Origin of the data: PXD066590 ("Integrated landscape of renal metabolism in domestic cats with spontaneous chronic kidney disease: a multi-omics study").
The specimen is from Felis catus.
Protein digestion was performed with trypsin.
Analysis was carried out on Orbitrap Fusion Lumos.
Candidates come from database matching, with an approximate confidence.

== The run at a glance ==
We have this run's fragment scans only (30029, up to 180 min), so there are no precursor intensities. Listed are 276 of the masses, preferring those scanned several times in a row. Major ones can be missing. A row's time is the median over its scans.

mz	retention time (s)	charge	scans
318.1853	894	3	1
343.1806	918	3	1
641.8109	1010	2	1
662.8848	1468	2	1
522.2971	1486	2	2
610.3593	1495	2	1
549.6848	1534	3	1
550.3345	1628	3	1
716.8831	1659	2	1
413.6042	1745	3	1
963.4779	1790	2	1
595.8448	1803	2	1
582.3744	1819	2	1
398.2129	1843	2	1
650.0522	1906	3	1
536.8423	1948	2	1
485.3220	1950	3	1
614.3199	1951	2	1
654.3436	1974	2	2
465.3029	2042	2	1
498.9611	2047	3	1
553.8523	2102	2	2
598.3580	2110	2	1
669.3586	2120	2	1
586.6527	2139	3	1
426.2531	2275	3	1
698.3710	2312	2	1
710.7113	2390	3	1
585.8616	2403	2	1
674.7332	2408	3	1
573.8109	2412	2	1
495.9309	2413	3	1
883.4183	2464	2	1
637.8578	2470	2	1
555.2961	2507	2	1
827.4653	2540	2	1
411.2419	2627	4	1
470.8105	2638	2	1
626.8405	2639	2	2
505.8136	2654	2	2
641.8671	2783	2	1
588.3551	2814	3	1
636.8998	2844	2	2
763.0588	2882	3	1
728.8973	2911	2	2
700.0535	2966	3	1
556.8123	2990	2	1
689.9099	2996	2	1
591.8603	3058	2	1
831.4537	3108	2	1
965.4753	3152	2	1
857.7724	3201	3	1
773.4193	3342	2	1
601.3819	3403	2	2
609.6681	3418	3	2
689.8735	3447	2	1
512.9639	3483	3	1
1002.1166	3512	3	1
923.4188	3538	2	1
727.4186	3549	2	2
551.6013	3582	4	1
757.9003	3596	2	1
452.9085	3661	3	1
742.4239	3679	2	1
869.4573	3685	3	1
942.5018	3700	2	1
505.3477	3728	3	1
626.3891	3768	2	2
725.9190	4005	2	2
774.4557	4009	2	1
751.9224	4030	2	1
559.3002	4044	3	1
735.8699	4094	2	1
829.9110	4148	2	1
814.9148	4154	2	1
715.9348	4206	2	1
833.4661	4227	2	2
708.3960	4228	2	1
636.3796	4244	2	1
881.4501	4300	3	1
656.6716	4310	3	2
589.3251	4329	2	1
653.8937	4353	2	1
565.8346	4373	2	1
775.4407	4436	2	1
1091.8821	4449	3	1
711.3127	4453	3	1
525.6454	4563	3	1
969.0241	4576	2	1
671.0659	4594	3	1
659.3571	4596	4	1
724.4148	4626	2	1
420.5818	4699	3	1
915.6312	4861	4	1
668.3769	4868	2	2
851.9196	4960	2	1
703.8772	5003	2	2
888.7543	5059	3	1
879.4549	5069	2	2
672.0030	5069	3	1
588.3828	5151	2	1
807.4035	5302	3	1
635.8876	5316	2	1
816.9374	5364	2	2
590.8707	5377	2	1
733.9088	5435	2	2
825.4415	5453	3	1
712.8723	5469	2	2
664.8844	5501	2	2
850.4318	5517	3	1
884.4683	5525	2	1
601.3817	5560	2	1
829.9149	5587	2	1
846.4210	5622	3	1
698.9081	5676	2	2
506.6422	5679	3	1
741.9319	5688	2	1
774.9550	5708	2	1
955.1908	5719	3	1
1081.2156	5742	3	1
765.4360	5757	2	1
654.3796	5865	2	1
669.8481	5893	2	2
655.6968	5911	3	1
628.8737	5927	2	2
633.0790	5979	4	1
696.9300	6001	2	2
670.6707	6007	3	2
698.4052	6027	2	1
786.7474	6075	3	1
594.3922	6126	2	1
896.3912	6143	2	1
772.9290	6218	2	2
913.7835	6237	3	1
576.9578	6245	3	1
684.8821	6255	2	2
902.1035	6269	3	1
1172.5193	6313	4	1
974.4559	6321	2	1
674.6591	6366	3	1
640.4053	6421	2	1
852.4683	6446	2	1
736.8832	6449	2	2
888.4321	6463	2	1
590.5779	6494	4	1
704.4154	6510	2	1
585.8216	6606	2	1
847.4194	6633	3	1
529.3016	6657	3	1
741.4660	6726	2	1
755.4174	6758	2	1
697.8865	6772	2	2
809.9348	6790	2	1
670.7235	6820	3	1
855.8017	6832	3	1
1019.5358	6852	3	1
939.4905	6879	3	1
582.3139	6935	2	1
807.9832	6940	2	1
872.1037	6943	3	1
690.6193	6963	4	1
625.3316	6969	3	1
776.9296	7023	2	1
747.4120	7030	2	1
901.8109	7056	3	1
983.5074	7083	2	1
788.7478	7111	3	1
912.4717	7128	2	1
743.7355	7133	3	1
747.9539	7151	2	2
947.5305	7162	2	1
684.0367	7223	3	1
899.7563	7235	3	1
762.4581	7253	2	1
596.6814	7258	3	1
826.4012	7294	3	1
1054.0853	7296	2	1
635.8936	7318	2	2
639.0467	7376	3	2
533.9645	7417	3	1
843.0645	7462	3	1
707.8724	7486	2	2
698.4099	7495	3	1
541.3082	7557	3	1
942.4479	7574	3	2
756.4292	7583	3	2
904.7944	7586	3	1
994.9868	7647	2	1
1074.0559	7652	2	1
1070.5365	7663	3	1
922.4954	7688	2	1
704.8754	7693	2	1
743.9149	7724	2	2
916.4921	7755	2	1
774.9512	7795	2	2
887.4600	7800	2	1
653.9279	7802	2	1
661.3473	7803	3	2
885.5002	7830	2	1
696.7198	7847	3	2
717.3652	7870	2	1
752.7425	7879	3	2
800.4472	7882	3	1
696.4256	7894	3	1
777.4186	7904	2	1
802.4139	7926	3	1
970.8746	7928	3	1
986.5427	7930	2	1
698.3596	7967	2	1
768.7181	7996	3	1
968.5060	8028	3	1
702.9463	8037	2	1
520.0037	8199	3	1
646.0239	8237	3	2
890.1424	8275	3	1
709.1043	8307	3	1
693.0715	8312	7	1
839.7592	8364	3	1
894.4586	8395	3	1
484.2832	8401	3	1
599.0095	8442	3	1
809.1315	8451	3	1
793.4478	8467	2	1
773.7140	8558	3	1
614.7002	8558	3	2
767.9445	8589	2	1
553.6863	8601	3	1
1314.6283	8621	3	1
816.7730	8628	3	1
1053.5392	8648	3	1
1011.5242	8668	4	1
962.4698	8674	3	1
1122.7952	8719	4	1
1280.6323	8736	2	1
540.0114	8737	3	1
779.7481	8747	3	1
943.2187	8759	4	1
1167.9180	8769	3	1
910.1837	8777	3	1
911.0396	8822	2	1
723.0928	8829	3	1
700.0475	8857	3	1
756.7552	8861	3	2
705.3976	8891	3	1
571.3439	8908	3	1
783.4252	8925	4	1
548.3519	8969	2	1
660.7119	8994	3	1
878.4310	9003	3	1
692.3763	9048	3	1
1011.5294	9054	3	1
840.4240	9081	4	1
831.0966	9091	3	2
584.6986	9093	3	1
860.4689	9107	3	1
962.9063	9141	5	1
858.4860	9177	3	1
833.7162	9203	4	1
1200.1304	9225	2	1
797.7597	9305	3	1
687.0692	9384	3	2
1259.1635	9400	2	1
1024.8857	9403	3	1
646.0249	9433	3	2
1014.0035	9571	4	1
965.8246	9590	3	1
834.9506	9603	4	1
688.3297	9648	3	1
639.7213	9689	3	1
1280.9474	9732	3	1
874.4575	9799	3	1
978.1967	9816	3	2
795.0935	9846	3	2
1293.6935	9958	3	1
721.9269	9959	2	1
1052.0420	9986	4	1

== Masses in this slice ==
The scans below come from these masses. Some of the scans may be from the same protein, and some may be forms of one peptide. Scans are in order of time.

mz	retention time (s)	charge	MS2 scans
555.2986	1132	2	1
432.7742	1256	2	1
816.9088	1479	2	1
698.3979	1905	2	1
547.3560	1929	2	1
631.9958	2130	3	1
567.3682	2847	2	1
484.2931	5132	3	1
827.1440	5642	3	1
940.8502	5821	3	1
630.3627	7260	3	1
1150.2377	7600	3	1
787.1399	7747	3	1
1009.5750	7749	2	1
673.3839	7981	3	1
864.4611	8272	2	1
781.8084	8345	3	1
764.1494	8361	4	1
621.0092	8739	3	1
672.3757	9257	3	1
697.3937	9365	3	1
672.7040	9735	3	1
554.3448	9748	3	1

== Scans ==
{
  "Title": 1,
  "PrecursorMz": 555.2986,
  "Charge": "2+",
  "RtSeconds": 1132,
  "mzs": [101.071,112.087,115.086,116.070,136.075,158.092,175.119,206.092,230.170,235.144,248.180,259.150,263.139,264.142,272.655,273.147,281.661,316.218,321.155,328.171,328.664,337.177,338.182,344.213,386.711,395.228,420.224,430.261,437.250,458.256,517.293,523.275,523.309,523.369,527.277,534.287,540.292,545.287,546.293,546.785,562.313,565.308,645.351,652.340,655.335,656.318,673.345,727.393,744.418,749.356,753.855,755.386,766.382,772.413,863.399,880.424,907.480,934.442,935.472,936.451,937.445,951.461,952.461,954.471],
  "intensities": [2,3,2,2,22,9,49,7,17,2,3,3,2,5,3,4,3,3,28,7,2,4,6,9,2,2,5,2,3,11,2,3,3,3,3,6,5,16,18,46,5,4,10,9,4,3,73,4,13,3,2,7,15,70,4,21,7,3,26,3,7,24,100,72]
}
Putative peptide: [TMT6plex]-NNSQVYR (confidence 0.99)
From: Acyl-coenzyme A oxidase (ACOX3, A0ABI7Z2U2)
Interpreted peaks:
m/z 673.345: b4
m/z 772.413: b5
m/z 175.119: y1
m/z 546.785: p-NH3 2+
m/z 321.155: y2-NH3
m/z 935.472: b6
m/z 136.075: immonium Y
m/z 546.293: p-H2O 2+
m/z 230.170: intact tag
m/z 545.287: b3
m/z 766.382: y6
m/z 744.418: a5
m/z 458.256: b2
m/z 645.351: a4
m/z 652.340: y5
m/z 344.213: b1
m/z 158.092: y1-NH3
m/z 907.480: a6
m/z 755.386: b5-NH3
m/z 338.182: y2
m/z 420.224: y3-NH3
m/z 565.308: y4
m/z 655.335: b4-H2O
m/z 112.087: immonium R-NH3
m/z 437.250: y3
m/z 749.356: y6-NH3
m/z 527.277: b3-H2O
m/z 316.218: a1
m/z 656.318: b4-NH3
m/z 235.144: internal VY-CO
m/z 517.293: a3
m/z 430.261: a2
m/z 101.071: immonium Q
m/z 263.139: internal VY

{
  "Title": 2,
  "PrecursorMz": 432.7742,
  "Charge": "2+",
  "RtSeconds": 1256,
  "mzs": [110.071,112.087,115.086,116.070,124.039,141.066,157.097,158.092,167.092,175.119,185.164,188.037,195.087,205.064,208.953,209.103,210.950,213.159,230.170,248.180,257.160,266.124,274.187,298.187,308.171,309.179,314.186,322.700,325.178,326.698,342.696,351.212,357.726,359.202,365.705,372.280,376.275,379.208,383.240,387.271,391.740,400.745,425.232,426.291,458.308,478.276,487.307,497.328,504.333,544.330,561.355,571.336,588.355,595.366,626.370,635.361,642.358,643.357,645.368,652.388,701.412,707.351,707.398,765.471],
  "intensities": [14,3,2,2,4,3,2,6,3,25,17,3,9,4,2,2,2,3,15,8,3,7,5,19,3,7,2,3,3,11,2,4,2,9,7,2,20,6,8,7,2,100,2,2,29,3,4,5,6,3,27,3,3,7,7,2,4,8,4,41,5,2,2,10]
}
Putative peptide: VLGHALVR (confidence 0.99)
From: Acyl-coenzyme A oxidase (ACOX3, A0ABI7Z2U2)
Interpreted peaks:
m/z 652.388: y6
m/z 458.308: y4
m/z 175.119: y1
m/z 298.187: y5 2+
m/z 185.164: a2
m/z 110.071: immonium H
m/z 326.698: y6 2+
m/z 765.471: y7
m/z 383.240: y7 2+
m/z 387.271: y3
m/z 266.124: internal GHA
m/z 595.366: y5
m/z 158.092: y1-NH3
m/z 379.208: internal LGHA
m/z 274.187: y2
m/z 112.087: immonium R-NH3
m/z 213.159: b2
m/z 478.276: b5
m/z 257.160: y2-NH3
m/z 308.171: internal LGH
m/z 635.361: y6-NH3

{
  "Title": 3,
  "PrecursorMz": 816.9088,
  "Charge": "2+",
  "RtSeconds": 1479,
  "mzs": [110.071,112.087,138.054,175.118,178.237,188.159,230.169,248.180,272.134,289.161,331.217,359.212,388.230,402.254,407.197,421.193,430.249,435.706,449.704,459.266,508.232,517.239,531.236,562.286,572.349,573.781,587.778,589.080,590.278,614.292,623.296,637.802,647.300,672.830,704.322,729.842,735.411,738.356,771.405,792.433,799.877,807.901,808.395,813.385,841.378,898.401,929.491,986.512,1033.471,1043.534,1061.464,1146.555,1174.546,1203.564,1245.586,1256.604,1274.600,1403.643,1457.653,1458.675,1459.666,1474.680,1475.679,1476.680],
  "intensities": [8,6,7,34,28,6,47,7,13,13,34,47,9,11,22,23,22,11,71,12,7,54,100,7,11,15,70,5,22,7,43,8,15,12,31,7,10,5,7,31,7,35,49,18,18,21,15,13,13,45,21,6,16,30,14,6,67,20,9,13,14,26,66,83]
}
Putative peptide: [TMT6plex]-EAC[Carbamidomethyl]GGHGYLAVNR (confidence 0.99)
From: Acyl-coenzyme A oxidase (ACOX3, A0ABI7Z2U2)
Interpreted peaks:
m/z 531.236: b8 2+
m/z 449.704: b7 2+
m/z 587.778: b9 2+
m/z 1274.600: y12
m/z 808.395: p-NH3 2+
m/z 359.212: b1
m/z 230.169: intact tag
m/z 1043.534: y10
m/z 623.296: b10 2+
m/z 807.901: p-H2O 2+
m/z 175.118: y1
m/z 331.217: a1
m/z 704.322: b5
m/z 792.433: y7
m/z 1203.564: y11
m/z 421.193: b6 2+
m/z 430.249: b2
m/z 590.278: b3
m/z 1061.464: b8
m/z 898.401: b7
m/z 813.385: a6
m/z 841.378: b6
m/z 1174.546: b9
m/z 647.300: b4
m/z 929.491: y8
m/z 1245.586: b10
m/z 986.512: y9
m/z 289.161: y2
m/z 1033.471: a8
m/z 272.134: y2-NH3
m/z 459.266: y4
m/z 672.830: b11 2+
m/z 402.254: a2
m/z 572.349: y5
m/z 735.411: y6
m/z 388.230: y3
m/z 637.802: y12 2+
m/z 110.071: immonium H
m/z 562.286: a3
m/z 614.292: b10-H2O 2+
m/z 1146.555: a9
m/z 112.087: immonium R-NH3

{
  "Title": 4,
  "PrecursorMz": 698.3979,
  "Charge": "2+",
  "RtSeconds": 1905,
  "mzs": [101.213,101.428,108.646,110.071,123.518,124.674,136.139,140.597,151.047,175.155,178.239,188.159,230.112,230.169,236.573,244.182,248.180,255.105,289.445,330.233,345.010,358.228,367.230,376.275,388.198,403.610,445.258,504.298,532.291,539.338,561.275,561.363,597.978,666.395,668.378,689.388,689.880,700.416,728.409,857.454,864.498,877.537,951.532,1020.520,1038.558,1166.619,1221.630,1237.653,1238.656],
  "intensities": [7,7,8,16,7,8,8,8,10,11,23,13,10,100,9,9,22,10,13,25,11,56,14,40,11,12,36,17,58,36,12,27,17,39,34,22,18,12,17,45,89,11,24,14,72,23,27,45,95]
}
Putative peptide: [TMT6plex]-QSSPVEYK[TMT6plex] (confidence 0.99)
From: Calnexin (CANX, A0ABI7ZKC6)
Interpreted peaks:
m/z 230.169: intact tag
m/z 864.498: y5
m/z 1038.558: y7
m/z 532.291: b3
m/z 358.228: b1
m/z 857.454: b6
m/z 376.275: y1
m/z 539.338: y2
m/z 445.258: b2
m/z 668.378: y3
m/z 330.233: a1
m/z 951.532: y6
m/z 689.388: p-H2O 2+
m/z 689.880: p-NH3 2+
m/z 504.298: a3
m/z 728.409: b5
m/z 1020.520: b7
m/z 700.416: a5

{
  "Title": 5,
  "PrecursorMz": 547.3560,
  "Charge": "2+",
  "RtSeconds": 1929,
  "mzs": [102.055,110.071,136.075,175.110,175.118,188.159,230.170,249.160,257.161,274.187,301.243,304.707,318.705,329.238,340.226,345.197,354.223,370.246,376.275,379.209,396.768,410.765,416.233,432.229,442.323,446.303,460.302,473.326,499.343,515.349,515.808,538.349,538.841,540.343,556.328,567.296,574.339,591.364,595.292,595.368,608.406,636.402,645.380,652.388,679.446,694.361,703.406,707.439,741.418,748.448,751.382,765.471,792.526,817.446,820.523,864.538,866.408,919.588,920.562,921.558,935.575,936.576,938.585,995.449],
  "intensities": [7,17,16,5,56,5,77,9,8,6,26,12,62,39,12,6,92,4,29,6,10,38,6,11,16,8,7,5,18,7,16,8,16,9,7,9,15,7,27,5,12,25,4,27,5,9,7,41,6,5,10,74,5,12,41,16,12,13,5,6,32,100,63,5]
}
Relative to scan 2, this peptide measures about 229.16 Da heavier. Recurring here: that scan's y1, y2, y5, y6 and y7. Shifted by that mass: that scan's b2 to 442.323, b5 to 707.439.
Putative peptide: [TMT6plex]-VLGHALVR (confidence 0.99)
From: Acyl-coenzyme A oxidase (ACOX3, A0ABI7Z2U2)
Interpreted peaks:
m/z 354.223: b5 2+
m/z 230.170: intact tag
m/z 765.471: y7
m/z 318.705: b4 2+
m/z 175.118: y1
m/z 707.439: b5
m/z 820.523: b6
m/z 329.238: b1
m/z 410.765: b6 2+
m/z 652.388: y6
m/z 301.243: a1
m/z 636.402: b4
m/z 499.343: b3
m/z 110.071: immonium H
m/z 442.323: b2
m/z 538.841: p-NH3 2+
m/z 919.588: b7
m/z 608.406: a4
m/z 538.349: p-H2O 2+
m/z 257.161: y2-NH3
m/z 460.302: b7 2+
m/z 274.187: y2
m/z 379.209: internal LGHA
m/z 595.368: y5
m/z 792.526: a6
m/z 679.446: a5
m/z 748.448: y7-NH3
m/z 370.246: y3-NH3

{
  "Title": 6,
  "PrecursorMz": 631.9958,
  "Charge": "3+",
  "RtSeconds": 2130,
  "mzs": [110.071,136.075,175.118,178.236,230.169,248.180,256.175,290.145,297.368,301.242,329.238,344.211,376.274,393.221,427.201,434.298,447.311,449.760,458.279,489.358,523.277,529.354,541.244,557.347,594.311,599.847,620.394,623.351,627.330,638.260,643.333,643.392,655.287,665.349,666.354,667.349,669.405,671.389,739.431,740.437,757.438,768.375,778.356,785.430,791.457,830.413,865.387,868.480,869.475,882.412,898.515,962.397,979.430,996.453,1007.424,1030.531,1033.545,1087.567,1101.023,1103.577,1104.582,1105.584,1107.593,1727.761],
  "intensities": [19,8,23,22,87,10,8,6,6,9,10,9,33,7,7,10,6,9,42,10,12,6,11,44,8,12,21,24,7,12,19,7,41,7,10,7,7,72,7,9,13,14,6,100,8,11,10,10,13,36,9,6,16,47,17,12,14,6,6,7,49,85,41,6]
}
Putative peptide: [TMT6plex]-VEVNNLNNLNNHDR (confidence 0.99)
From: Eukaryotic translation initiation factor 4E binding protein 2 (EIF4EBP2, A0ABI7YXI2)
Interpreted peaks:
m/z 785.430: b5
m/z 230.169: intact tag
m/z 671.389: b4
m/z 996.453: y8
m/z 557.347: b3
m/z 458.279: b2
m/z 655.287: y5
m/z 882.412: y7
m/z 175.118: y1
m/z 110.071: immonium H
m/z 979.430: y8-NH3
m/z 768.375: y6
m/z 757.438: a5
m/z 638.260: y5-NH3
m/z 541.244: y4
m/z 865.387: y7-NH3
m/z 329.238: b1
m/z 898.515: b6
m/z 301.242: a1
m/z 427.201: y3
m/z 643.392: a4
m/z 290.145: y2
m/z 529.354: a3

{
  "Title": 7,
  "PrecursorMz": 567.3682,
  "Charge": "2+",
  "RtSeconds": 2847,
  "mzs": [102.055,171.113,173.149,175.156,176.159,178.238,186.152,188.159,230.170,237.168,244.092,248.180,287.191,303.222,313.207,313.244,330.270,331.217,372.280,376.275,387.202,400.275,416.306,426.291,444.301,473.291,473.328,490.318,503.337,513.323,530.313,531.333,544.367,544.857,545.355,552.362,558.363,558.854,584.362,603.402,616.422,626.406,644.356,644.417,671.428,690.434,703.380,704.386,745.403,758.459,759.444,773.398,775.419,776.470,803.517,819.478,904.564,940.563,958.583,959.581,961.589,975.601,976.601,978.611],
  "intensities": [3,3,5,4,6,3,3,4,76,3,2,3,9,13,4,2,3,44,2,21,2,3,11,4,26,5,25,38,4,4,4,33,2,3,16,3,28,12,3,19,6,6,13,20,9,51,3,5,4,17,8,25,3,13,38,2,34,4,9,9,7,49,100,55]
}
Putative peptide: [TMT6plex]-TLSGGIK[TMT6plex] (confidence 0.90)
From: GB1/RHD3-type G domain-containing protein (GBP5, A0ABI7YYC0)
Interpreted peaks:
m/z 230.170: intact tag
m/z 690.434: y5
m/z 331.217: b1
m/z 803.517: y6
m/z 531.333: b3
m/z 558.363: p-H2O 2+
m/z 444.301: b2
m/z 376.275: y1
m/z 603.402: y4
m/z 758.459: b6
m/z 303.222: a1
m/z 558.854: p-NH3 2+
m/z 416.306: a2
m/z 426.291: b2-H2O
m/z 513.323: b3-H2O
m/z 503.337: a3

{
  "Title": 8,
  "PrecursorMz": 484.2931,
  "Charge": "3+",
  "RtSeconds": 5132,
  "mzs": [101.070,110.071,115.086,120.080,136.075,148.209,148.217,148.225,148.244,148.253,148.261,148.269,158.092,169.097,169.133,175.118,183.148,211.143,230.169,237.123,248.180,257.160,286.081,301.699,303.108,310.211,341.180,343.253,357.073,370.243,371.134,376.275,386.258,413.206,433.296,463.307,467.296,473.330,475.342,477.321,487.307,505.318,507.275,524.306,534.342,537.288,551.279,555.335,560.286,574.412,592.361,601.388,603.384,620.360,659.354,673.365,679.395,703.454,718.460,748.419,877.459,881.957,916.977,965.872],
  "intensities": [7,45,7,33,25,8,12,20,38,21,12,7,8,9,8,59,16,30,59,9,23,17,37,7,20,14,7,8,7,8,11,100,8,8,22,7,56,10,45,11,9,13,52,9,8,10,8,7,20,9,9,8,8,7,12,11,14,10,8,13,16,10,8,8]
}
Putative peptide: [TMT6plex]-YNLQEVVK[TMT6plex] (confidence 0.99)
From: THUMP domain-containing protein (THUMPD1, A0ABI7YZD9)
Interpreted peaks:
m/z 376.275: y1
m/z 230.169: intact tag
m/z 507.275: b2
m/z 475.342: y2
m/z 136.075: immonium Y
m/z 877.459: b5
m/z 748.419: b4
m/z 703.454: y4
m/z 592.361: a3
m/z 574.412: y3
m/z 101.070: immonium Q
m/z 620.360: b3

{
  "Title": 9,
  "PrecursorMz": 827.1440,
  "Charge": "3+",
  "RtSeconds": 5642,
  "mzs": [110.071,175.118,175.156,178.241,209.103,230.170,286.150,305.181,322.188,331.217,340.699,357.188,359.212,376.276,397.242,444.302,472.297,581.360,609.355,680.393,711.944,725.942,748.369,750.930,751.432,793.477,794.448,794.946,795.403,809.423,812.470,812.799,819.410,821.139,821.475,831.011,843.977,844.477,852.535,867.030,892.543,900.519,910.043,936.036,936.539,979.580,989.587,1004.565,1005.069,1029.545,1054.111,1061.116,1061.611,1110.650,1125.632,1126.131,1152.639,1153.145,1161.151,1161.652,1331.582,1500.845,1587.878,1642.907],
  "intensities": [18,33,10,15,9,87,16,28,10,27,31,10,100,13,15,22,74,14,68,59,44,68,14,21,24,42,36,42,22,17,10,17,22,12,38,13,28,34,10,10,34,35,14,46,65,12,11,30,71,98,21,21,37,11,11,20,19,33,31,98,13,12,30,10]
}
Putative peptide: [TMT6plex]-EIHALVSGGK[TMT6plex]PLASWTAQR (confidence 0.99)
From: Acyl-coenzyme A oxidase (ACOX3, A0ABI7Z2U2)
Interpreted peaks:
m/z 359.212: b1
m/z 1029.545: y9
m/z 230.170: intact tag
m/z 472.297: b2
m/z 1005.069: y17 2+ isotope
m/z 725.942: b10 2+
m/z 609.355: b3
m/z 936.539: y16 2+ isotope
m/z 680.393: b4
m/z 936.036: y16 2+
m/z 793.477: b5
m/z 794.946: y13 2+ isotope
m/z 821.475: p-NH3 3+
m/z 1061.611: y18 2+ isotope
m/z 794.448: y13 2+
m/z 900.519: y15 2+
m/z 844.477: y14 2+ isotope
m/z 892.543: b6
m/z 1153.145: b18 2+
m/z 175.118: y1
m/z 340.699: b4 2+
m/z 1004.565: y17 2+
m/z 1587.878: y13
m/z 305.181: b3 2+
m/z 843.977: y14 2+
m/z 331.217: a1
m/z 751.432: y12 2+ isotope
m/z 444.302: a2
m/z 819.410: y7
m/z 750.930: y12 2+
m/z 1061.116: y18 2+
m/z 110.071: immonium H
m/z 286.150: y2-NH3
m/z 397.242: b5 2+
m/z 581.360: a3
m/z 910.043: b14 2+
m/z 748.369: y6
m/z 831.011: b12 2+
m/z 1500.845: y12
m/z 979.580: b7
m/z 821.139: p-H2O 3+
m/z 322.188: internal IHA
m/z 357.188: y3-NH3
m/z 209.103: internal HA

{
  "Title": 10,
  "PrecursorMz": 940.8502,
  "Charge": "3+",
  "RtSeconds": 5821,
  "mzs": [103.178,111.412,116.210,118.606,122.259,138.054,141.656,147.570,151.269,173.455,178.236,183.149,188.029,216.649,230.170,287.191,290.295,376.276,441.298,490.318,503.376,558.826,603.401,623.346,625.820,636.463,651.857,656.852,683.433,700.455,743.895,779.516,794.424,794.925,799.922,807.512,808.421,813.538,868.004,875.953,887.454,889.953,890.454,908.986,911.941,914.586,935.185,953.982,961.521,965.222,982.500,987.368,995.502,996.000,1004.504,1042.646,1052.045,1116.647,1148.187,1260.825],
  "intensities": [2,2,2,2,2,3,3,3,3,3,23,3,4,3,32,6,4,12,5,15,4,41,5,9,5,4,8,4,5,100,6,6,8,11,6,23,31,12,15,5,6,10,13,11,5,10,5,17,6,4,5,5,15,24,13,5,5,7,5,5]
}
Putative peptide: [TMT6plex]-GYK[TMT6plex]PPDEGPSEYQTIPLNK[TMT6plex] (confidence 0.99)
From: MPN domain-containing protein (COPS5, A0ABI7WDK5)
Interpreted peaks:
m/z 700.455: y4
m/z 558.826: b6 2+
m/z 230.170: intact tag
m/z 808.421: b11 2+
m/z 996.000: b14-NH3 2+
m/z 807.512: b3
m/z 953.982: b13 2+
m/z 490.318: y2
m/z 995.502: b14-H2O 2+
m/z 1004.504: b14 2+
m/z 890.454: b12 2+ isotope
m/z 813.538: y5
m/z 376.276: y1
m/z 889.953: b12 2+
m/z 914.586: y6
m/z 623.346: b7 2+
m/z 651.857: b8 2+
m/z 1116.647: b6
m/z 743.895: b10 2+
m/z 779.516: a3
m/z 287.191: b1
m/z 1052.045: b15-H2O 2+
m/z 1042.646: y7
m/z 683.433: y4-NH3
m/z 603.401: y3

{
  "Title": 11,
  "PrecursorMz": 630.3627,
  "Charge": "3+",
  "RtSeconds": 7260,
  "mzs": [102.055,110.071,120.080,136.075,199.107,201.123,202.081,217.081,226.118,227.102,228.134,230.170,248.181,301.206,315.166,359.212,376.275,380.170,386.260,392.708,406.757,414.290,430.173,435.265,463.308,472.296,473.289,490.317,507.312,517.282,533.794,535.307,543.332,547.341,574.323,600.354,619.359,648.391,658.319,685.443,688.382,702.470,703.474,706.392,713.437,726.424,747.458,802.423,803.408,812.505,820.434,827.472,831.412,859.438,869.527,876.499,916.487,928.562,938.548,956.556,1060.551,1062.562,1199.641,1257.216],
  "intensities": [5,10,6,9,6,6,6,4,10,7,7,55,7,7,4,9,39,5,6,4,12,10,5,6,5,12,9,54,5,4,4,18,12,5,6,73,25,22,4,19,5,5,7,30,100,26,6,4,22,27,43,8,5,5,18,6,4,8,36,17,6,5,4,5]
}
Putative peptide: [TMT6plex]-ELAGIVGSLNSENK[TMT6plex] (confidence 0.99)
From: THUMP domain-containing protein (THUMPD1, A0ABI7YZD9)
Interpreted peaks:
m/z 713.437: b5
m/z 600.354: b4
m/z 230.170: intact tag
m/z 490.317: y2
m/z 820.434: y5
m/z 376.275: y1
m/z 938.548: b8-H2O
m/z 706.392: y4
m/z 812.505: b6
m/z 619.359: y3
m/z 803.408: y5-NH3
m/z 685.443: a5
m/z 869.527: b7
m/z 956.556: b8
m/z 543.332: b3
m/z 472.296: b2
m/z 359.212: b1
m/z 473.289: y2-NH3
m/z 928.562: a8
m/z 228.134: internal LN
m/z 201.123: internal SL
m/z 1060.551: y8-NH3
m/z 202.081: internal NS
m/z 688.382: y4-H2O
m/z 102.055: immonium E
m/z 217.081: internal SE
m/z 802.423: y5-H2O
m/z 315.166: internal SLN
m/z 916.487: y6-NH3

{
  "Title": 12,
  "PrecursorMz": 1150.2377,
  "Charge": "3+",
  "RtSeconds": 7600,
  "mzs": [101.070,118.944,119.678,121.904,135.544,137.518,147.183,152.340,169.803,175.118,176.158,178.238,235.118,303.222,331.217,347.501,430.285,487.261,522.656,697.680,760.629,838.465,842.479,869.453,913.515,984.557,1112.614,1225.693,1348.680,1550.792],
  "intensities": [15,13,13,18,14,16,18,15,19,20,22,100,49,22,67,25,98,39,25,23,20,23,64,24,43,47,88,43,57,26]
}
Putative peptide: [TMT6plex]-TVPISDAAQLPHDYC[Carbamidomethyl]TTPGGTLFSTTPGGTR picked at isotope +1 (confidence 0.90)
From: Eukaryotic translation initiation factor 4E binding protein 2 (EIF4EBP2, A0ABI7YXI2)
Interpreted peaks:
m/z 430.285: b2
m/z 1112.614: b9
m/z 331.217: b1
m/z 842.479: b6
m/z 1348.680: y14
m/z 235.118: internal PH
m/z 984.557: b8
m/z 1225.693: b10
m/z 913.515: b7
m/z 487.261: y5
m/z 1550.792: y16
m/z 869.453: b14 2+
m/z 303.222: a1
m/z 175.118: y1
m/z 101.070: immonium Q

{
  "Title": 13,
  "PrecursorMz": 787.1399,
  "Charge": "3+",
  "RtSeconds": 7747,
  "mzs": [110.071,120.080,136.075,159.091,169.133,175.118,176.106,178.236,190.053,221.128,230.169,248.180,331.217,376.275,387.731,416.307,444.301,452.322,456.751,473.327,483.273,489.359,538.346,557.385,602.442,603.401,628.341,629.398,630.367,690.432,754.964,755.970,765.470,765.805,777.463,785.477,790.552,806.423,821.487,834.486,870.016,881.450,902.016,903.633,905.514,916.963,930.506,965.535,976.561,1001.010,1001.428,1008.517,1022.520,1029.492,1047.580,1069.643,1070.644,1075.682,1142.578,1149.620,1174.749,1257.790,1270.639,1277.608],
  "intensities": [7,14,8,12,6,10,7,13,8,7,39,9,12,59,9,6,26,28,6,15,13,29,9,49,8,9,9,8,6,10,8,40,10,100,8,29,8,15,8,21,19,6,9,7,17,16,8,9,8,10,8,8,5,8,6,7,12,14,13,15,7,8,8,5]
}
Putative peptide: [TMT6plex]-TLLPMPGVM[Oxidation]VGDIGK[TMT6plex]K[TMT6plex] (confidence 0.95)
From: Acyl-coenzyme A oxidase (ACOX3, A0ABI7Z2U2)
Interpreted peaks:
m/z 765.805: p-CH4SO 3+
m/z 376.275: y1
m/z 557.385: b3
m/z 230.169: intact tag
m/z 785.477: b5
m/z 452.322: y4 2+
m/z 444.301: b2
m/z 870.016: y13-CH4SO 2+
m/z 1075.682: y6
m/z 331.217: b1
m/z 538.346: y6 2+
m/z 902.016: y13 2+
m/z 1257.790: y8-CH4SO
m/z 790.552: y3
m/z 903.633: y4
m/z 1174.749: y7
m/z 416.307: a2

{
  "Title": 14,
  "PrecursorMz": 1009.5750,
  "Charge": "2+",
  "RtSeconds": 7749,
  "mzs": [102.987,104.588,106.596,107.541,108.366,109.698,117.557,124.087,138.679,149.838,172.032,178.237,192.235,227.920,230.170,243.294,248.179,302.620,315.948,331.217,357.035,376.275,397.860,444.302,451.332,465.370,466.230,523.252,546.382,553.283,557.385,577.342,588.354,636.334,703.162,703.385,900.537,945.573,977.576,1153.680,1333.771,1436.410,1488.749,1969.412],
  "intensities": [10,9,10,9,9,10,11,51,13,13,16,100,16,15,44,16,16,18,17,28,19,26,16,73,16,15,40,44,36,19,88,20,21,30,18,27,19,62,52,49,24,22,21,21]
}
Relative to scan 13, this peptide measures about 341.26 Da lighter. Recurring here: scan 13's b1, b2, b3 and y1.
Putative peptide: [TMT6plex]-TLLPM[Oxidation]PGVM[Oxidation]VGDIGK[TMT6plex] (confidence 0.90)
From: Acyl-coenzyme A oxidase (ACOX3, A0ABI7Z2U2)
Interpreted peaks:
m/z 557.385: b3
m/z 444.302: b2
m/z 977.576: p-CH4SO 2+
m/z 1153.680: y10-CH4SO
m/z 230.170: intact tag
m/z 546.382: y3
m/z 331.217: b1
m/z 376.275: y1
m/z 900.537: y7-CH4SO

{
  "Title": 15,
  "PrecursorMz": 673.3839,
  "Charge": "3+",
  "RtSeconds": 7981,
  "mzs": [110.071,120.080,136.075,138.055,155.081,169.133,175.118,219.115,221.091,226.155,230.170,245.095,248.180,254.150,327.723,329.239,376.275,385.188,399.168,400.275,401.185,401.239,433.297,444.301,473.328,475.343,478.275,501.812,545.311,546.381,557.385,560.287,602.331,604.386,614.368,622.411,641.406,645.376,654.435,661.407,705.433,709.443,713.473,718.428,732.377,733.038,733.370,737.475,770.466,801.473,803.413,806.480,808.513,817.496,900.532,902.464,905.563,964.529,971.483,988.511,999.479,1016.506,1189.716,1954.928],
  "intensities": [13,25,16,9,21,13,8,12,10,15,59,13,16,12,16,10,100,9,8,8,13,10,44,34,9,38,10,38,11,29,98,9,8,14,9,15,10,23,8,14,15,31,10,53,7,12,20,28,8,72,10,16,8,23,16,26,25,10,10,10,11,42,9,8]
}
The same neutral mass as scan 14, in a different charge state, but 4 min later. The peaks in common include that scan's b2, b3, y1 and y3.
Putative peptide: [TMT6plex]-TLLPM[Oxidation]PGVM[Oxidation]VGDIGK[TMT6plex] (confidence 0.99)
From: Acyl-coenzyme A oxidase (ACOX3, A0ABI7Z2U2)
Interpreted peaks:
m/z 376.275: y1
m/z 557.385: b3
m/z 801.473: b5
m/z 230.170: intact tag
m/z 718.428: y5
m/z 433.297: y2
m/z 444.301: b2
m/z 546.381: y3
m/z 737.475: b5-CH4SO
m/z 817.496: y6
m/z 900.532: y7-CH4SO
m/z 661.407: y4
m/z 401.185: internal M[Oxidation]PGV
m/z 254.150: internal PGV
m/z 964.529: y7
m/z 399.168: internal PM[Oxidation]PG
m/z 654.435: b4

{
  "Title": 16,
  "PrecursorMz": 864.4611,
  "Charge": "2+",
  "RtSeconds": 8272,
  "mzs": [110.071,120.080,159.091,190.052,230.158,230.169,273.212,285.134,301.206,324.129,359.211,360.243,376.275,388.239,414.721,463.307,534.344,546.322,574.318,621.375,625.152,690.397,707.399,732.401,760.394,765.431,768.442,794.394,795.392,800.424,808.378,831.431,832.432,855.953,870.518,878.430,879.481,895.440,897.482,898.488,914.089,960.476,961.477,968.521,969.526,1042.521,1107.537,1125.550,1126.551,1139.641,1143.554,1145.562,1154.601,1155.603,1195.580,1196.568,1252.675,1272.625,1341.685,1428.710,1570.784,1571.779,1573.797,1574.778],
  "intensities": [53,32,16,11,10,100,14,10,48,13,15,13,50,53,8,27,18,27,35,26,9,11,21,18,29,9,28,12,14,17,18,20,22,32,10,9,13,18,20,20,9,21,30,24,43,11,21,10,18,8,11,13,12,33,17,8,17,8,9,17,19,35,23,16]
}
Putative peptide: [TMT6plex]-ASWWAEFSASK[TMT6plex] (confidence 0.99)
From: Acyl-coenzyme A oxidase (ACOX3, A0ABI7Z2U2)
Interpreted peaks:
m/z 230.169: intact tag
m/z 388.239: b2
m/z 376.275: y1
m/z 301.206: b1
m/z 574.318: b3
m/z 120.080: immonium F
m/z 855.953: p-NH3 2+
m/z 760.394: b4
m/z 768.442: y5
m/z 463.307: y2
m/z 546.322: a3
m/z 621.375: y4
m/z 968.521: y7
m/z 960.476: b6
m/z 1107.537: b7
m/z 831.431: b5
m/z 898.488: y6 isotope
m/z 897.482: y6
m/z 534.344: y3
m/z 732.401: a4
m/z 159.091: immonium W
m/z 273.212: a1
m/z 879.481: y6-H2O
m/z 360.243: a2
m/z 1154.601: y8

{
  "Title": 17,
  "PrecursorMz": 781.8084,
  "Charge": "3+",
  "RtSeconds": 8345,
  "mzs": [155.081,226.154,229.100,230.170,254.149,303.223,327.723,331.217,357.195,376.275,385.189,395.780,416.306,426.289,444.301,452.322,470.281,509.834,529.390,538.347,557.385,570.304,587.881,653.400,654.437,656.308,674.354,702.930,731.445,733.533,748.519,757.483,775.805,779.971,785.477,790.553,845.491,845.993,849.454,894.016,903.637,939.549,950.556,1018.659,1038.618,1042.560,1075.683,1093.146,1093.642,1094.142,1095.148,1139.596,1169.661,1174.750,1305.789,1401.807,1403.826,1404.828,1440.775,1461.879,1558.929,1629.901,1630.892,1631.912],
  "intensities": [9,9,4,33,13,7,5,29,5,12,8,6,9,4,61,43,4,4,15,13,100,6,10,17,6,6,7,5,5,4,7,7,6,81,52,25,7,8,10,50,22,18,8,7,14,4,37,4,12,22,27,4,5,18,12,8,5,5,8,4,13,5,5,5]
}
Against scan 13, this peptide measures about 15.99 Da lighter. The peaks in common include that scan's b5, y1, y3, y4, y4 2+, y6, y6 2+ and y7. Shifted by that mass, divided by the ion's charge: scan 13's y13 2+ to 894.016.
Putative peptide: [TMT6plex]-TLLPMPGVMVGDIGK[TMT6plex]K[TMT6plex] (confidence 0.99)
From: Acyl-coenzyme A oxidase (ACOX3, A0ABI7Z2U2)
Interpreted peaks:
m/z 557.385: b3
m/z 779.971: y11 2+
m/z 444.301: b2
m/z 785.477: b5
m/z 894.016: y13 2+
m/z 452.322: y4 2+
m/z 1075.683: y6
m/z 230.170: intact tag
m/z 331.217: b1
m/z 790.553: y3
m/z 903.637: y4
m/z 1174.750: y7
m/z 939.549: b7
m/z 653.400: y8 2+
m/z 529.390: a3
m/z 1038.618: b8
m/z 254.149: internal PGV
m/z 1558.929: y11
m/z 538.347: y6 2+
m/z 1305.789: y8
m/z 376.275: y1
m/z 587.881: y7 2+
m/z 155.081: internal PG
m/z 416.306: a2
m/z 950.556: y14 2+
m/z 1440.775: b12
m/z 385.189: internal MPGV
m/z 845.993: y12 2+ isotope
m/z 757.483: a5
m/z 1018.659: y5
m/z 845.491: y12 2+
m/z 303.223: a1
m/z 654.437: b4
m/z 395.780: y3 2+
m/z 775.805: p-H2O 3+
m/z 1169.661: b9
m/z 702.930: y9 2+
m/z 731.445: y10 2+
m/z 1461.879: y10
m/z 733.533: y2
m/z 426.289: b2-H2O
m/z 509.834: y5 2+
m/z 229.100: internal PM

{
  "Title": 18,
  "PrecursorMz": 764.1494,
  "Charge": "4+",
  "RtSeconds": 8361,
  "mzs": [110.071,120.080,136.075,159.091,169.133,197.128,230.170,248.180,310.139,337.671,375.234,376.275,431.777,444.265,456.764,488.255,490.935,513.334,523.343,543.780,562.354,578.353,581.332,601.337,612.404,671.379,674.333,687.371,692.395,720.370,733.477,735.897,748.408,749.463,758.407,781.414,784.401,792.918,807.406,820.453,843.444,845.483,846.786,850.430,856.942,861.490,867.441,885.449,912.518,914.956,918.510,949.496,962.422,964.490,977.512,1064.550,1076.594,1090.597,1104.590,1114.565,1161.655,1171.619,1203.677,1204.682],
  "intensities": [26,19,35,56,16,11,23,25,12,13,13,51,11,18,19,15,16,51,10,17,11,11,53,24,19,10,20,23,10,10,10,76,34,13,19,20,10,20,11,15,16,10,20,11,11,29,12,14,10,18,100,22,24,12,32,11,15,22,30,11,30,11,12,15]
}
Putative peptide: [TMT6plex]-ELEFLGWYTTGGPPDPSDIHVHK[TMT6plex] (confidence 0.98)
From: COP9 signalosome complex subunit 6 (COPS6, A0ABI7W8N2)
Interpreted peaks:
m/z 918.510: b6
m/z 735.897: y11 2+
m/z 159.091: immonium W
m/z 581.332: y8 2+
m/z 376.275: y1
m/z 513.334: y2
m/z 136.075: immonium Y
m/z 748.408: b4
m/z 1161.655: y8
m/z 1104.590: b7
m/z 861.490: b5
m/z 110.071: immonium H
m/z 601.337: b3
m/z 687.371: y10 2+
m/z 230.170: intact tag
m/z 792.918: y13 2+
m/z 120.080: immonium F
m/z 612.404: y3
m/z 490.935: y11 3+
m/z 843.444: y14 2+
m/z 1076.594: a7
m/z 885.449: y15-NH3 2+
m/z 749.463: y4
m/z 375.234: y4 2+
m/z 310.139: internal PPD
m/z 431.777: y5 2+
m/z 784.401: y13-NH3 2+

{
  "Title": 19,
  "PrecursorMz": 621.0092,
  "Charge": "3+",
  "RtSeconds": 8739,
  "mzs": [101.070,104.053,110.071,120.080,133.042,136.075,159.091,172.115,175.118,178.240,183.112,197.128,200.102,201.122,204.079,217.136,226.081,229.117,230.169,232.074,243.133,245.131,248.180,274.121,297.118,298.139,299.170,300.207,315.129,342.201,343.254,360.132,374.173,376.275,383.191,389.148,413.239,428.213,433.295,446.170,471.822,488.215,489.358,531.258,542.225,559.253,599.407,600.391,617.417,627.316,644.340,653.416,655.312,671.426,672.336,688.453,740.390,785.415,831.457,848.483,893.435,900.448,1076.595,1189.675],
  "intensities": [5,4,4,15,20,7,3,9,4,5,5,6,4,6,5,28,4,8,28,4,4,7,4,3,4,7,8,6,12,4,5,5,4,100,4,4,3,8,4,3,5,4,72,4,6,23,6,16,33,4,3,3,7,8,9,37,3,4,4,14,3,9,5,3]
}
Putative peptide: MIENAILDLC[Carbamidomethyl]AQLK[TMT6plex] (confidence 0.99)
From: Acyl-coenzyme A oxidase (ACOX3, A0ABI7Z2U2)
Interpreted peaks:
m/z 376.275: y1
m/z 489.358: y2
m/z 688.453: y4
m/z 617.417: y3
m/z 217.136: a2
m/z 230.169: intact tag
m/z 559.253: b5
m/z 133.042: immonium C(cam)
m/z 600.391: y3-NH3
m/z 848.483: y5
m/z 315.129: internal ENA
m/z 900.448: b8
m/z 672.336: b6
m/z 671.426: y4-NH3
m/z 229.117: internal LD
m/z 299.170: internal NAI
m/z 428.213: internal IENA
m/z 655.312: b6-NH3
m/z 245.131: b2
m/z 201.122: internal LD-CO
m/z 599.407: y3-H2O
m/z 542.225: b5-NH3
m/z 360.132: internal C[Carbamidomethyl]AQ
m/z 204.079: internal C[Carbamidomethyl]A-CO
m/z 1076.595: y7
m/z 101.070: immonium Q
m/z 342.201: internal ILD
m/z 243.133: internal IE
m/z 831.457: y5-NH3
m/z 488.215: b4
m/z 200.102: internal AQ
m/z 389.148: internal DLC[Carbamidomethyl]
m/z 104.053: immonium M
m/z 531.258: a5
m/z 785.415: b7
m/z 232.074: internal C[Carbamidomethyl]A
m/z 374.173: b3
m/z 297.118: internal ENA-H2O
m/z 274.121: internal LC[Carbamidomethyl]
m/z 644.340: a6
m/z 413.239: internal AILD
m/z 1189.675: y8

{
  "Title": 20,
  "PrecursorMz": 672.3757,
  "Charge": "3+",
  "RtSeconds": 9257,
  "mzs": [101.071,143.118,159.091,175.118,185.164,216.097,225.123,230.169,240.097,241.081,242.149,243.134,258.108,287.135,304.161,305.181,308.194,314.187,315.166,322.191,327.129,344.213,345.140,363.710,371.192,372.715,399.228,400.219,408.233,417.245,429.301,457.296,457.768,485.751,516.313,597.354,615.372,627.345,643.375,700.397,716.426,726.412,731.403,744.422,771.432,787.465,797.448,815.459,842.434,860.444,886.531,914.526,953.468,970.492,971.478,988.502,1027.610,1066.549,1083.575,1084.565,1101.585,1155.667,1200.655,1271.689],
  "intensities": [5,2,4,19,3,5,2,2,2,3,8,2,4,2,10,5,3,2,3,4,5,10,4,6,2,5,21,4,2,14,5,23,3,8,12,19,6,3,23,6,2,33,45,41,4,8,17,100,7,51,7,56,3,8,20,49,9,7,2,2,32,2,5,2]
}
Putative peptide: [TMT6plex]-NLWTAVLQESQVLER (confidence 0.99)
From: Acyl-coenzyme A oxidase (ACOX3, A0ABI7Z2U2)
Interpreted peaks:
m/z 815.459: b5
m/z 914.526: b6
m/z 860.444: y7
m/z 988.502: y8
m/z 731.403: y6
m/z 744.422: b4
m/z 726.412: b4-H2O
m/z 1101.585: y9
m/z 457.296: b2
m/z 643.375: b3
m/z 971.478: y8-NH3
m/z 175.118: y1
m/z 797.448: b5-H2O
m/z 417.245: y3
m/z 516.313: y4
m/z 344.213: b1
m/z 304.161: y2
m/z 1027.610: b7
m/z 242.149: internal LQ
m/z 485.751: y8-H2O 2+
m/z 787.465: a5
m/z 970.492: y8-H2O
m/z 842.434: y7-H2O
m/z 886.531: a6
m/z 429.301: a2
m/z 101.071: immonium Q
m/z 216.097: internal SQ
m/z 1200.655: y10
m/z 327.129: internal QES-H2O
m/z 258.108: internal QE
m/z 345.140: internal QES
m/z 400.219: y3-NH3
m/z 159.091: immonium W
m/z 627.345: y5-NH3
m/z 315.166: internal SQV
m/z 1155.667: b8
m/z 287.135: y2-NH3
m/z 716.426: a4
m/z 243.134: internal LE
m/z 240.097: internal QE-H2O
m/z 371.192: internal LQE
m/z 225.123: internal LE-H2O
m/z 1083.575: y9-H2O
m/z 1084.565: y9-NH3
m/z 1271.689: y11
m/z 230.169: intact tag

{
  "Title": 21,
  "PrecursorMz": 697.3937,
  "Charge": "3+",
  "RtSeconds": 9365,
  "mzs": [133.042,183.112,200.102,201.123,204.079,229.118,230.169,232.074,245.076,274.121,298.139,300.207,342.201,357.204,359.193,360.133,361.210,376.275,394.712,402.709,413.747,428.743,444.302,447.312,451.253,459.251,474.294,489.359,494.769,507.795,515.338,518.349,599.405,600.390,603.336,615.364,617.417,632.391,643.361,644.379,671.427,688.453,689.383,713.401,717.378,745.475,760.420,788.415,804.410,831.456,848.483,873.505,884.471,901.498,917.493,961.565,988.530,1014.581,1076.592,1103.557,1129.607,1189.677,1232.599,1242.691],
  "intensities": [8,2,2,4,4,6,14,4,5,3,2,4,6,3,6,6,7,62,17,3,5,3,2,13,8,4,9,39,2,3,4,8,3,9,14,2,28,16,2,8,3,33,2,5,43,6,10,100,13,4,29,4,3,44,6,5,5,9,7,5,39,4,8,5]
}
Relative to scan 19, the neutral mass is about 229.15 Da heavier. Shared peaks include scan 19's y1, y2, y3, y4, y5, y7 and y8. Moved by the same mass: that scan's b2 to 474.294, b3 to 603.336, b4 to 717.378, b5 to 788.415, b6 to 901.498.
Putative peptide: [TMT6plex]-MIENAILDLC[Carbamidomethyl]AQLK[TMT6plex] (confidence 0.99)
From: Acyl-coenzyme A oxidase (ACOX3, A0ABI7Z2U2)
Interpreted peaks:
m/z 788.415: b5
m/z 376.275: y1
m/z 901.498: b6
m/z 717.378: b4
m/z 489.359: y2
m/z 1129.607: b8
m/z 688.453: y4
m/z 848.483: y5
m/z 617.417: y3
m/z 230.169: intact tag
m/z 603.336: b3
m/z 760.420: a5
m/z 474.294: b2
m/z 600.390: y3-NH3
m/z 1014.581: b7
m/z 133.042: immonium C(cam)
m/z 1076.592: y7
m/z 361.210: b1
m/z 342.201: internal ILD
m/z 229.118: internal LD
m/z 360.133: internal C[Carbamidomethyl]AQ
m/z 1242.691: b9
m/z 961.565: y6
m/z 204.079: internal C[Carbamidomethyl]A-CO
m/z 1189.677: y8
m/z 201.123: internal LD-CO
m/z 873.505: a6
m/z 831.456: y5-NH3
m/z 232.074: internal C[Carbamidomethyl]A
m/z 671.427: y4-NH3
m/z 599.405: y3-H2O
m/z 884.471: b6-NH3
m/z 274.121: internal LC[Carbamidomethyl]
m/z 689.383: a4
m/z 200.102: internal AQ

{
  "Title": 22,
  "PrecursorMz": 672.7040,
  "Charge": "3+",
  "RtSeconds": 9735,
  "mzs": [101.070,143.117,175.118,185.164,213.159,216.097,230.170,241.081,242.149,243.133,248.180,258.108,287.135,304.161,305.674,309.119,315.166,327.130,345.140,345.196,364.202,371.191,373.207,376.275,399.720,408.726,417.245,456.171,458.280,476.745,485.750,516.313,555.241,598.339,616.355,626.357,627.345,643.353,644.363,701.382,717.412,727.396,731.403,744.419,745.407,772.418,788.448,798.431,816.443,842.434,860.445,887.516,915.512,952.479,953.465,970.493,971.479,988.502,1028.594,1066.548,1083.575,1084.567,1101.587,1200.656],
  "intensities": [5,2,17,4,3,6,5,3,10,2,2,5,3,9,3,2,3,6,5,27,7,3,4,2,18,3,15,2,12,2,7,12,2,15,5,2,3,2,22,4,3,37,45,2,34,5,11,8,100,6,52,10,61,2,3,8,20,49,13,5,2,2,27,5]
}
Against scan 20, the neutral mass is about 0.98 Da heavier. The peaks in common include scan 20's y2, y3, y4, y6, y7, y8, y9 and y10. Moved by the same mass: scan 20's b1 to 345.196, b2 to 458.280, b3 to 644.363, b4 to 745.407, b5 to 816.443.
Putative peptide: [TMT6plex]-N[Deamidated]LWTAVLQESQVLER (confidence 0.99)
From: Acyl-coenzyme A oxidase (ACOX3, A0ABI7Z2U2)
Interpreted peaks:
m/z 816.443: b5
m/z 915.512: b6
m/z 860.445: y7
m/z 988.502: y8
m/z 731.403: y6
m/z 727.396: b4-H2O
m/z 745.407: b4
m/z 1101.587: y9
m/z 345.196: b1
m/z 644.363: b3
m/z 971.479: y8-NH3
m/z 175.118: y1
m/z 417.245: y3
m/z 1028.594: b7
m/z 458.280: b2
m/z 516.313: y4
m/z 788.448: a5
m/z 242.149: internal LQ
m/z 887.516: a6
m/z 304.161: y2
m/z 798.431: b5-H2O
m/z 970.493: y8-H2O
m/z 485.750: y8-H2O 2+
m/z 842.434: y7-H2O
m/z 216.097: internal SQ
m/z 327.130: internal QES-H2O
m/z 258.108: internal QE
m/z 1200.656: y10
m/z 230.170: intact tag
m/z 101.070: immonium Q
m/z 345.140: internal QES
m/z 185.164: internal VL-CO
m/z 213.159: internal VL
m/z 717.412: a4
m/z 315.166: internal SQV
m/z 287.135: y2-NH3
m/z 371.191: internal LQE
m/z 243.133: internal LE
m/z 1084.567: y9-NH3
m/z 1083.575: y9-H2O

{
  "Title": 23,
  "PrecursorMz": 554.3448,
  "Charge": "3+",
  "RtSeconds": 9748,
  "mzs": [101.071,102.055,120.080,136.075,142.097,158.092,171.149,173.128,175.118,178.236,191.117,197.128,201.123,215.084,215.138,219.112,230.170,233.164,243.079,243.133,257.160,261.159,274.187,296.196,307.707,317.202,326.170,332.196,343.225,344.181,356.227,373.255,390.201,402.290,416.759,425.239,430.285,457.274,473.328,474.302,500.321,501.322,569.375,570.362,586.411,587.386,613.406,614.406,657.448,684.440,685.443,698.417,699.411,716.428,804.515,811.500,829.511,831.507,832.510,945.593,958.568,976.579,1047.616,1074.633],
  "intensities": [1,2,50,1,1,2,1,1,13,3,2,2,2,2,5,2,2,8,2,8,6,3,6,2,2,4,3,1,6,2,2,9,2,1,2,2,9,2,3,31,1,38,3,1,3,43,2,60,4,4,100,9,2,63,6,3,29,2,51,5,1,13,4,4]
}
Putative peptide: [TMT6plex]-SLALAFLELTVVR (confidence 0.99)
From: Acyl-coenzyme A oxidase (ACOX3, A0ABI7Z2U2)
Interpreted peaks:
m/z 685.443: b5
m/z 716.428: y6
m/z 614.406: b4
m/z 832.510: b6
m/z 120.080: immonium F
m/z 587.386: y5
m/z 501.322: b3
m/z 474.302: y4
m/z 829.511: y7
m/z 976.579: y8
m/z 175.118: y1
m/z 698.417: y6-H2O
m/z 373.255: y3
m/z 430.285: b2
m/z 243.133: internal LE
m/z 233.164: internal FL-CO
m/z 804.515: a6
m/z 274.187: y2
m/z 257.160: y2-NH3
m/z 215.138: internal LT
m/z 945.593: b7
m/z 1074.633: b8
m/z 1047.616: y9
m/z 317.202: b1
m/z 657.448: a5
m/z 261.159: internal FL
m/z 586.411: a4
m/z 326.170: internal ELT-H2O
m/z 473.328: a3
m/z 811.500: y7-H2O
m/z 569.375: y5-H2O
m/z 191.117: internal AF-CO
m/z 219.112: internal AF
m/z 390.201: internal FLE
m/z 201.123: internal TV
m/z 344.181: internal ELT
m/z 356.227: y3-NH3
m/z 197.128: internal LT-H2O
m/z 230.170: intact tag
m/z 158.092: y1-NH3
m/z 457.274: y4-NH3
m/z 102.055: immonium E
m/z 173.128: internal TV-CO
m/z 402.290: a2
m/z 958.568: y8-H2O
m/z 332.196: internal LAF
m/z 570.362: y5-NH3

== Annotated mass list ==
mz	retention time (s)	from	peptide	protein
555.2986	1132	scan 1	[TMT6plex]-NNSQVYR	ACOX3
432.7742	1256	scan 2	VLGHALVR	ACOX3
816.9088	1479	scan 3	[TMT6plex]-EAC[Carbamidomethyl]GGHGYLAVNR	ACOX3
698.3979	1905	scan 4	[TMT6plex]-QSSPVEYK[TMT6plex]	CANX
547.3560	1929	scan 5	[TMT6plex]-VLGHALVR	ACOX3
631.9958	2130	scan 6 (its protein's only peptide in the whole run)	[TMT6plex]-VEVNNLNNLNNHDR	EIF4EBP2 (rests on one peptide)
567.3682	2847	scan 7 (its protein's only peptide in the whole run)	[TMT6plex]-TLSGGIK[TMT6plex]	GBP5 (rests on one peptide)
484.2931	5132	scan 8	[TMT6plex]-YNLQEVVK[TMT6plex]	THUMPD1
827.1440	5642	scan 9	[TMT6plex]-EIHALVSGGK[TMT6plex]PLASWTAQR	ACOX3
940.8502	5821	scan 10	[TMT6plex]-GYK[TMT6plex]PPDEGPSEYQTIPLNK[TMT6plex]	COPS5
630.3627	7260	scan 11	[TMT6plex]-ELAGIVGSLNSENK[TMT6plex]	THUMPD1
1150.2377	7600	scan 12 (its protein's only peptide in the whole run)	[TMT6plex]-TVPISDAAQLPHDYC[Carbamidomethyl]TTPGGTLFSTTPGGTR picked at isotope +1	EIF4EBP2 (rests on one peptide)
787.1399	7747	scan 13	[TMT6plex]-TLLPMPGVM[Oxidation]VGDIGK[TMT6plex]K[TMT6plex]	ACOX3
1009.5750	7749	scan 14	[TMT6plex]-TLLPM[Oxidation]PGVM[Oxidation]VGDIGK[TMT6plex]	ACOX3
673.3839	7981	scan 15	[TMT6plex]-TLLPM[Oxidation]PGVM[Oxidation]VGDIGK[TMT6plex]	ACOX3
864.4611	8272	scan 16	[TMT6plex]-ASWWAEFSASK[TMT6plex]	ACOX3
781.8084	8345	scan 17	[TMT6plex]-TLLPMPGVMVGDIGK[TMT6plex]K[TMT6plex]	ACOX3
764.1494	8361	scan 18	[TMT6plex]-ELEFLGWYTTGGPPDPSDIHVHK[TMT6plex]	COPS6
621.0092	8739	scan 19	MIENAILDLC[Carbamidomethyl]AQLK[TMT6plex]	ACOX3
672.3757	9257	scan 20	[TMT6plex]-NLWTAVLQESQVLER	ACOX3
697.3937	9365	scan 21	[TMT6plex]-MIENAILDLC[Carbamidomethyl]AQLK[TMT6plex]	ACOX3
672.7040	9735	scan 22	[TMT6plex]-N[Deamidated]LWTAVLQESQVLER	ACOX3
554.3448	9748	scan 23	[TMT6plex]-SLALAFLELTVVR	ACOX3

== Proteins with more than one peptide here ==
- Scans 1, 2, 3, 5, 9, 13, 14, 15, 16, 17, 19, 20, 21, 22 and 23: 10 peptides of Acyl-coenzyme A oxidase (ACOX3, A0ABI7Z2U2). These scans cover residues 85-92, 235-250, 399-417, 424-436, 548-554, 557-569, 621-634 and 665-690 of its 700 residues.
- Scans 6 and 12: 2 peptides of Eukaryotic translation initiation factor 4E binding protein 2 (EIF4EBP2, A0ABI7YXI2). These scans cover residues 21-51 and 93-106 of its 165 residues.
- Scans 8 and 11: 2 peptides of THUMP domain-containing protein (THUMPD1, A0ABI7YZD9). These scans cover residues 216-229 and 262-269 of its 358 residues.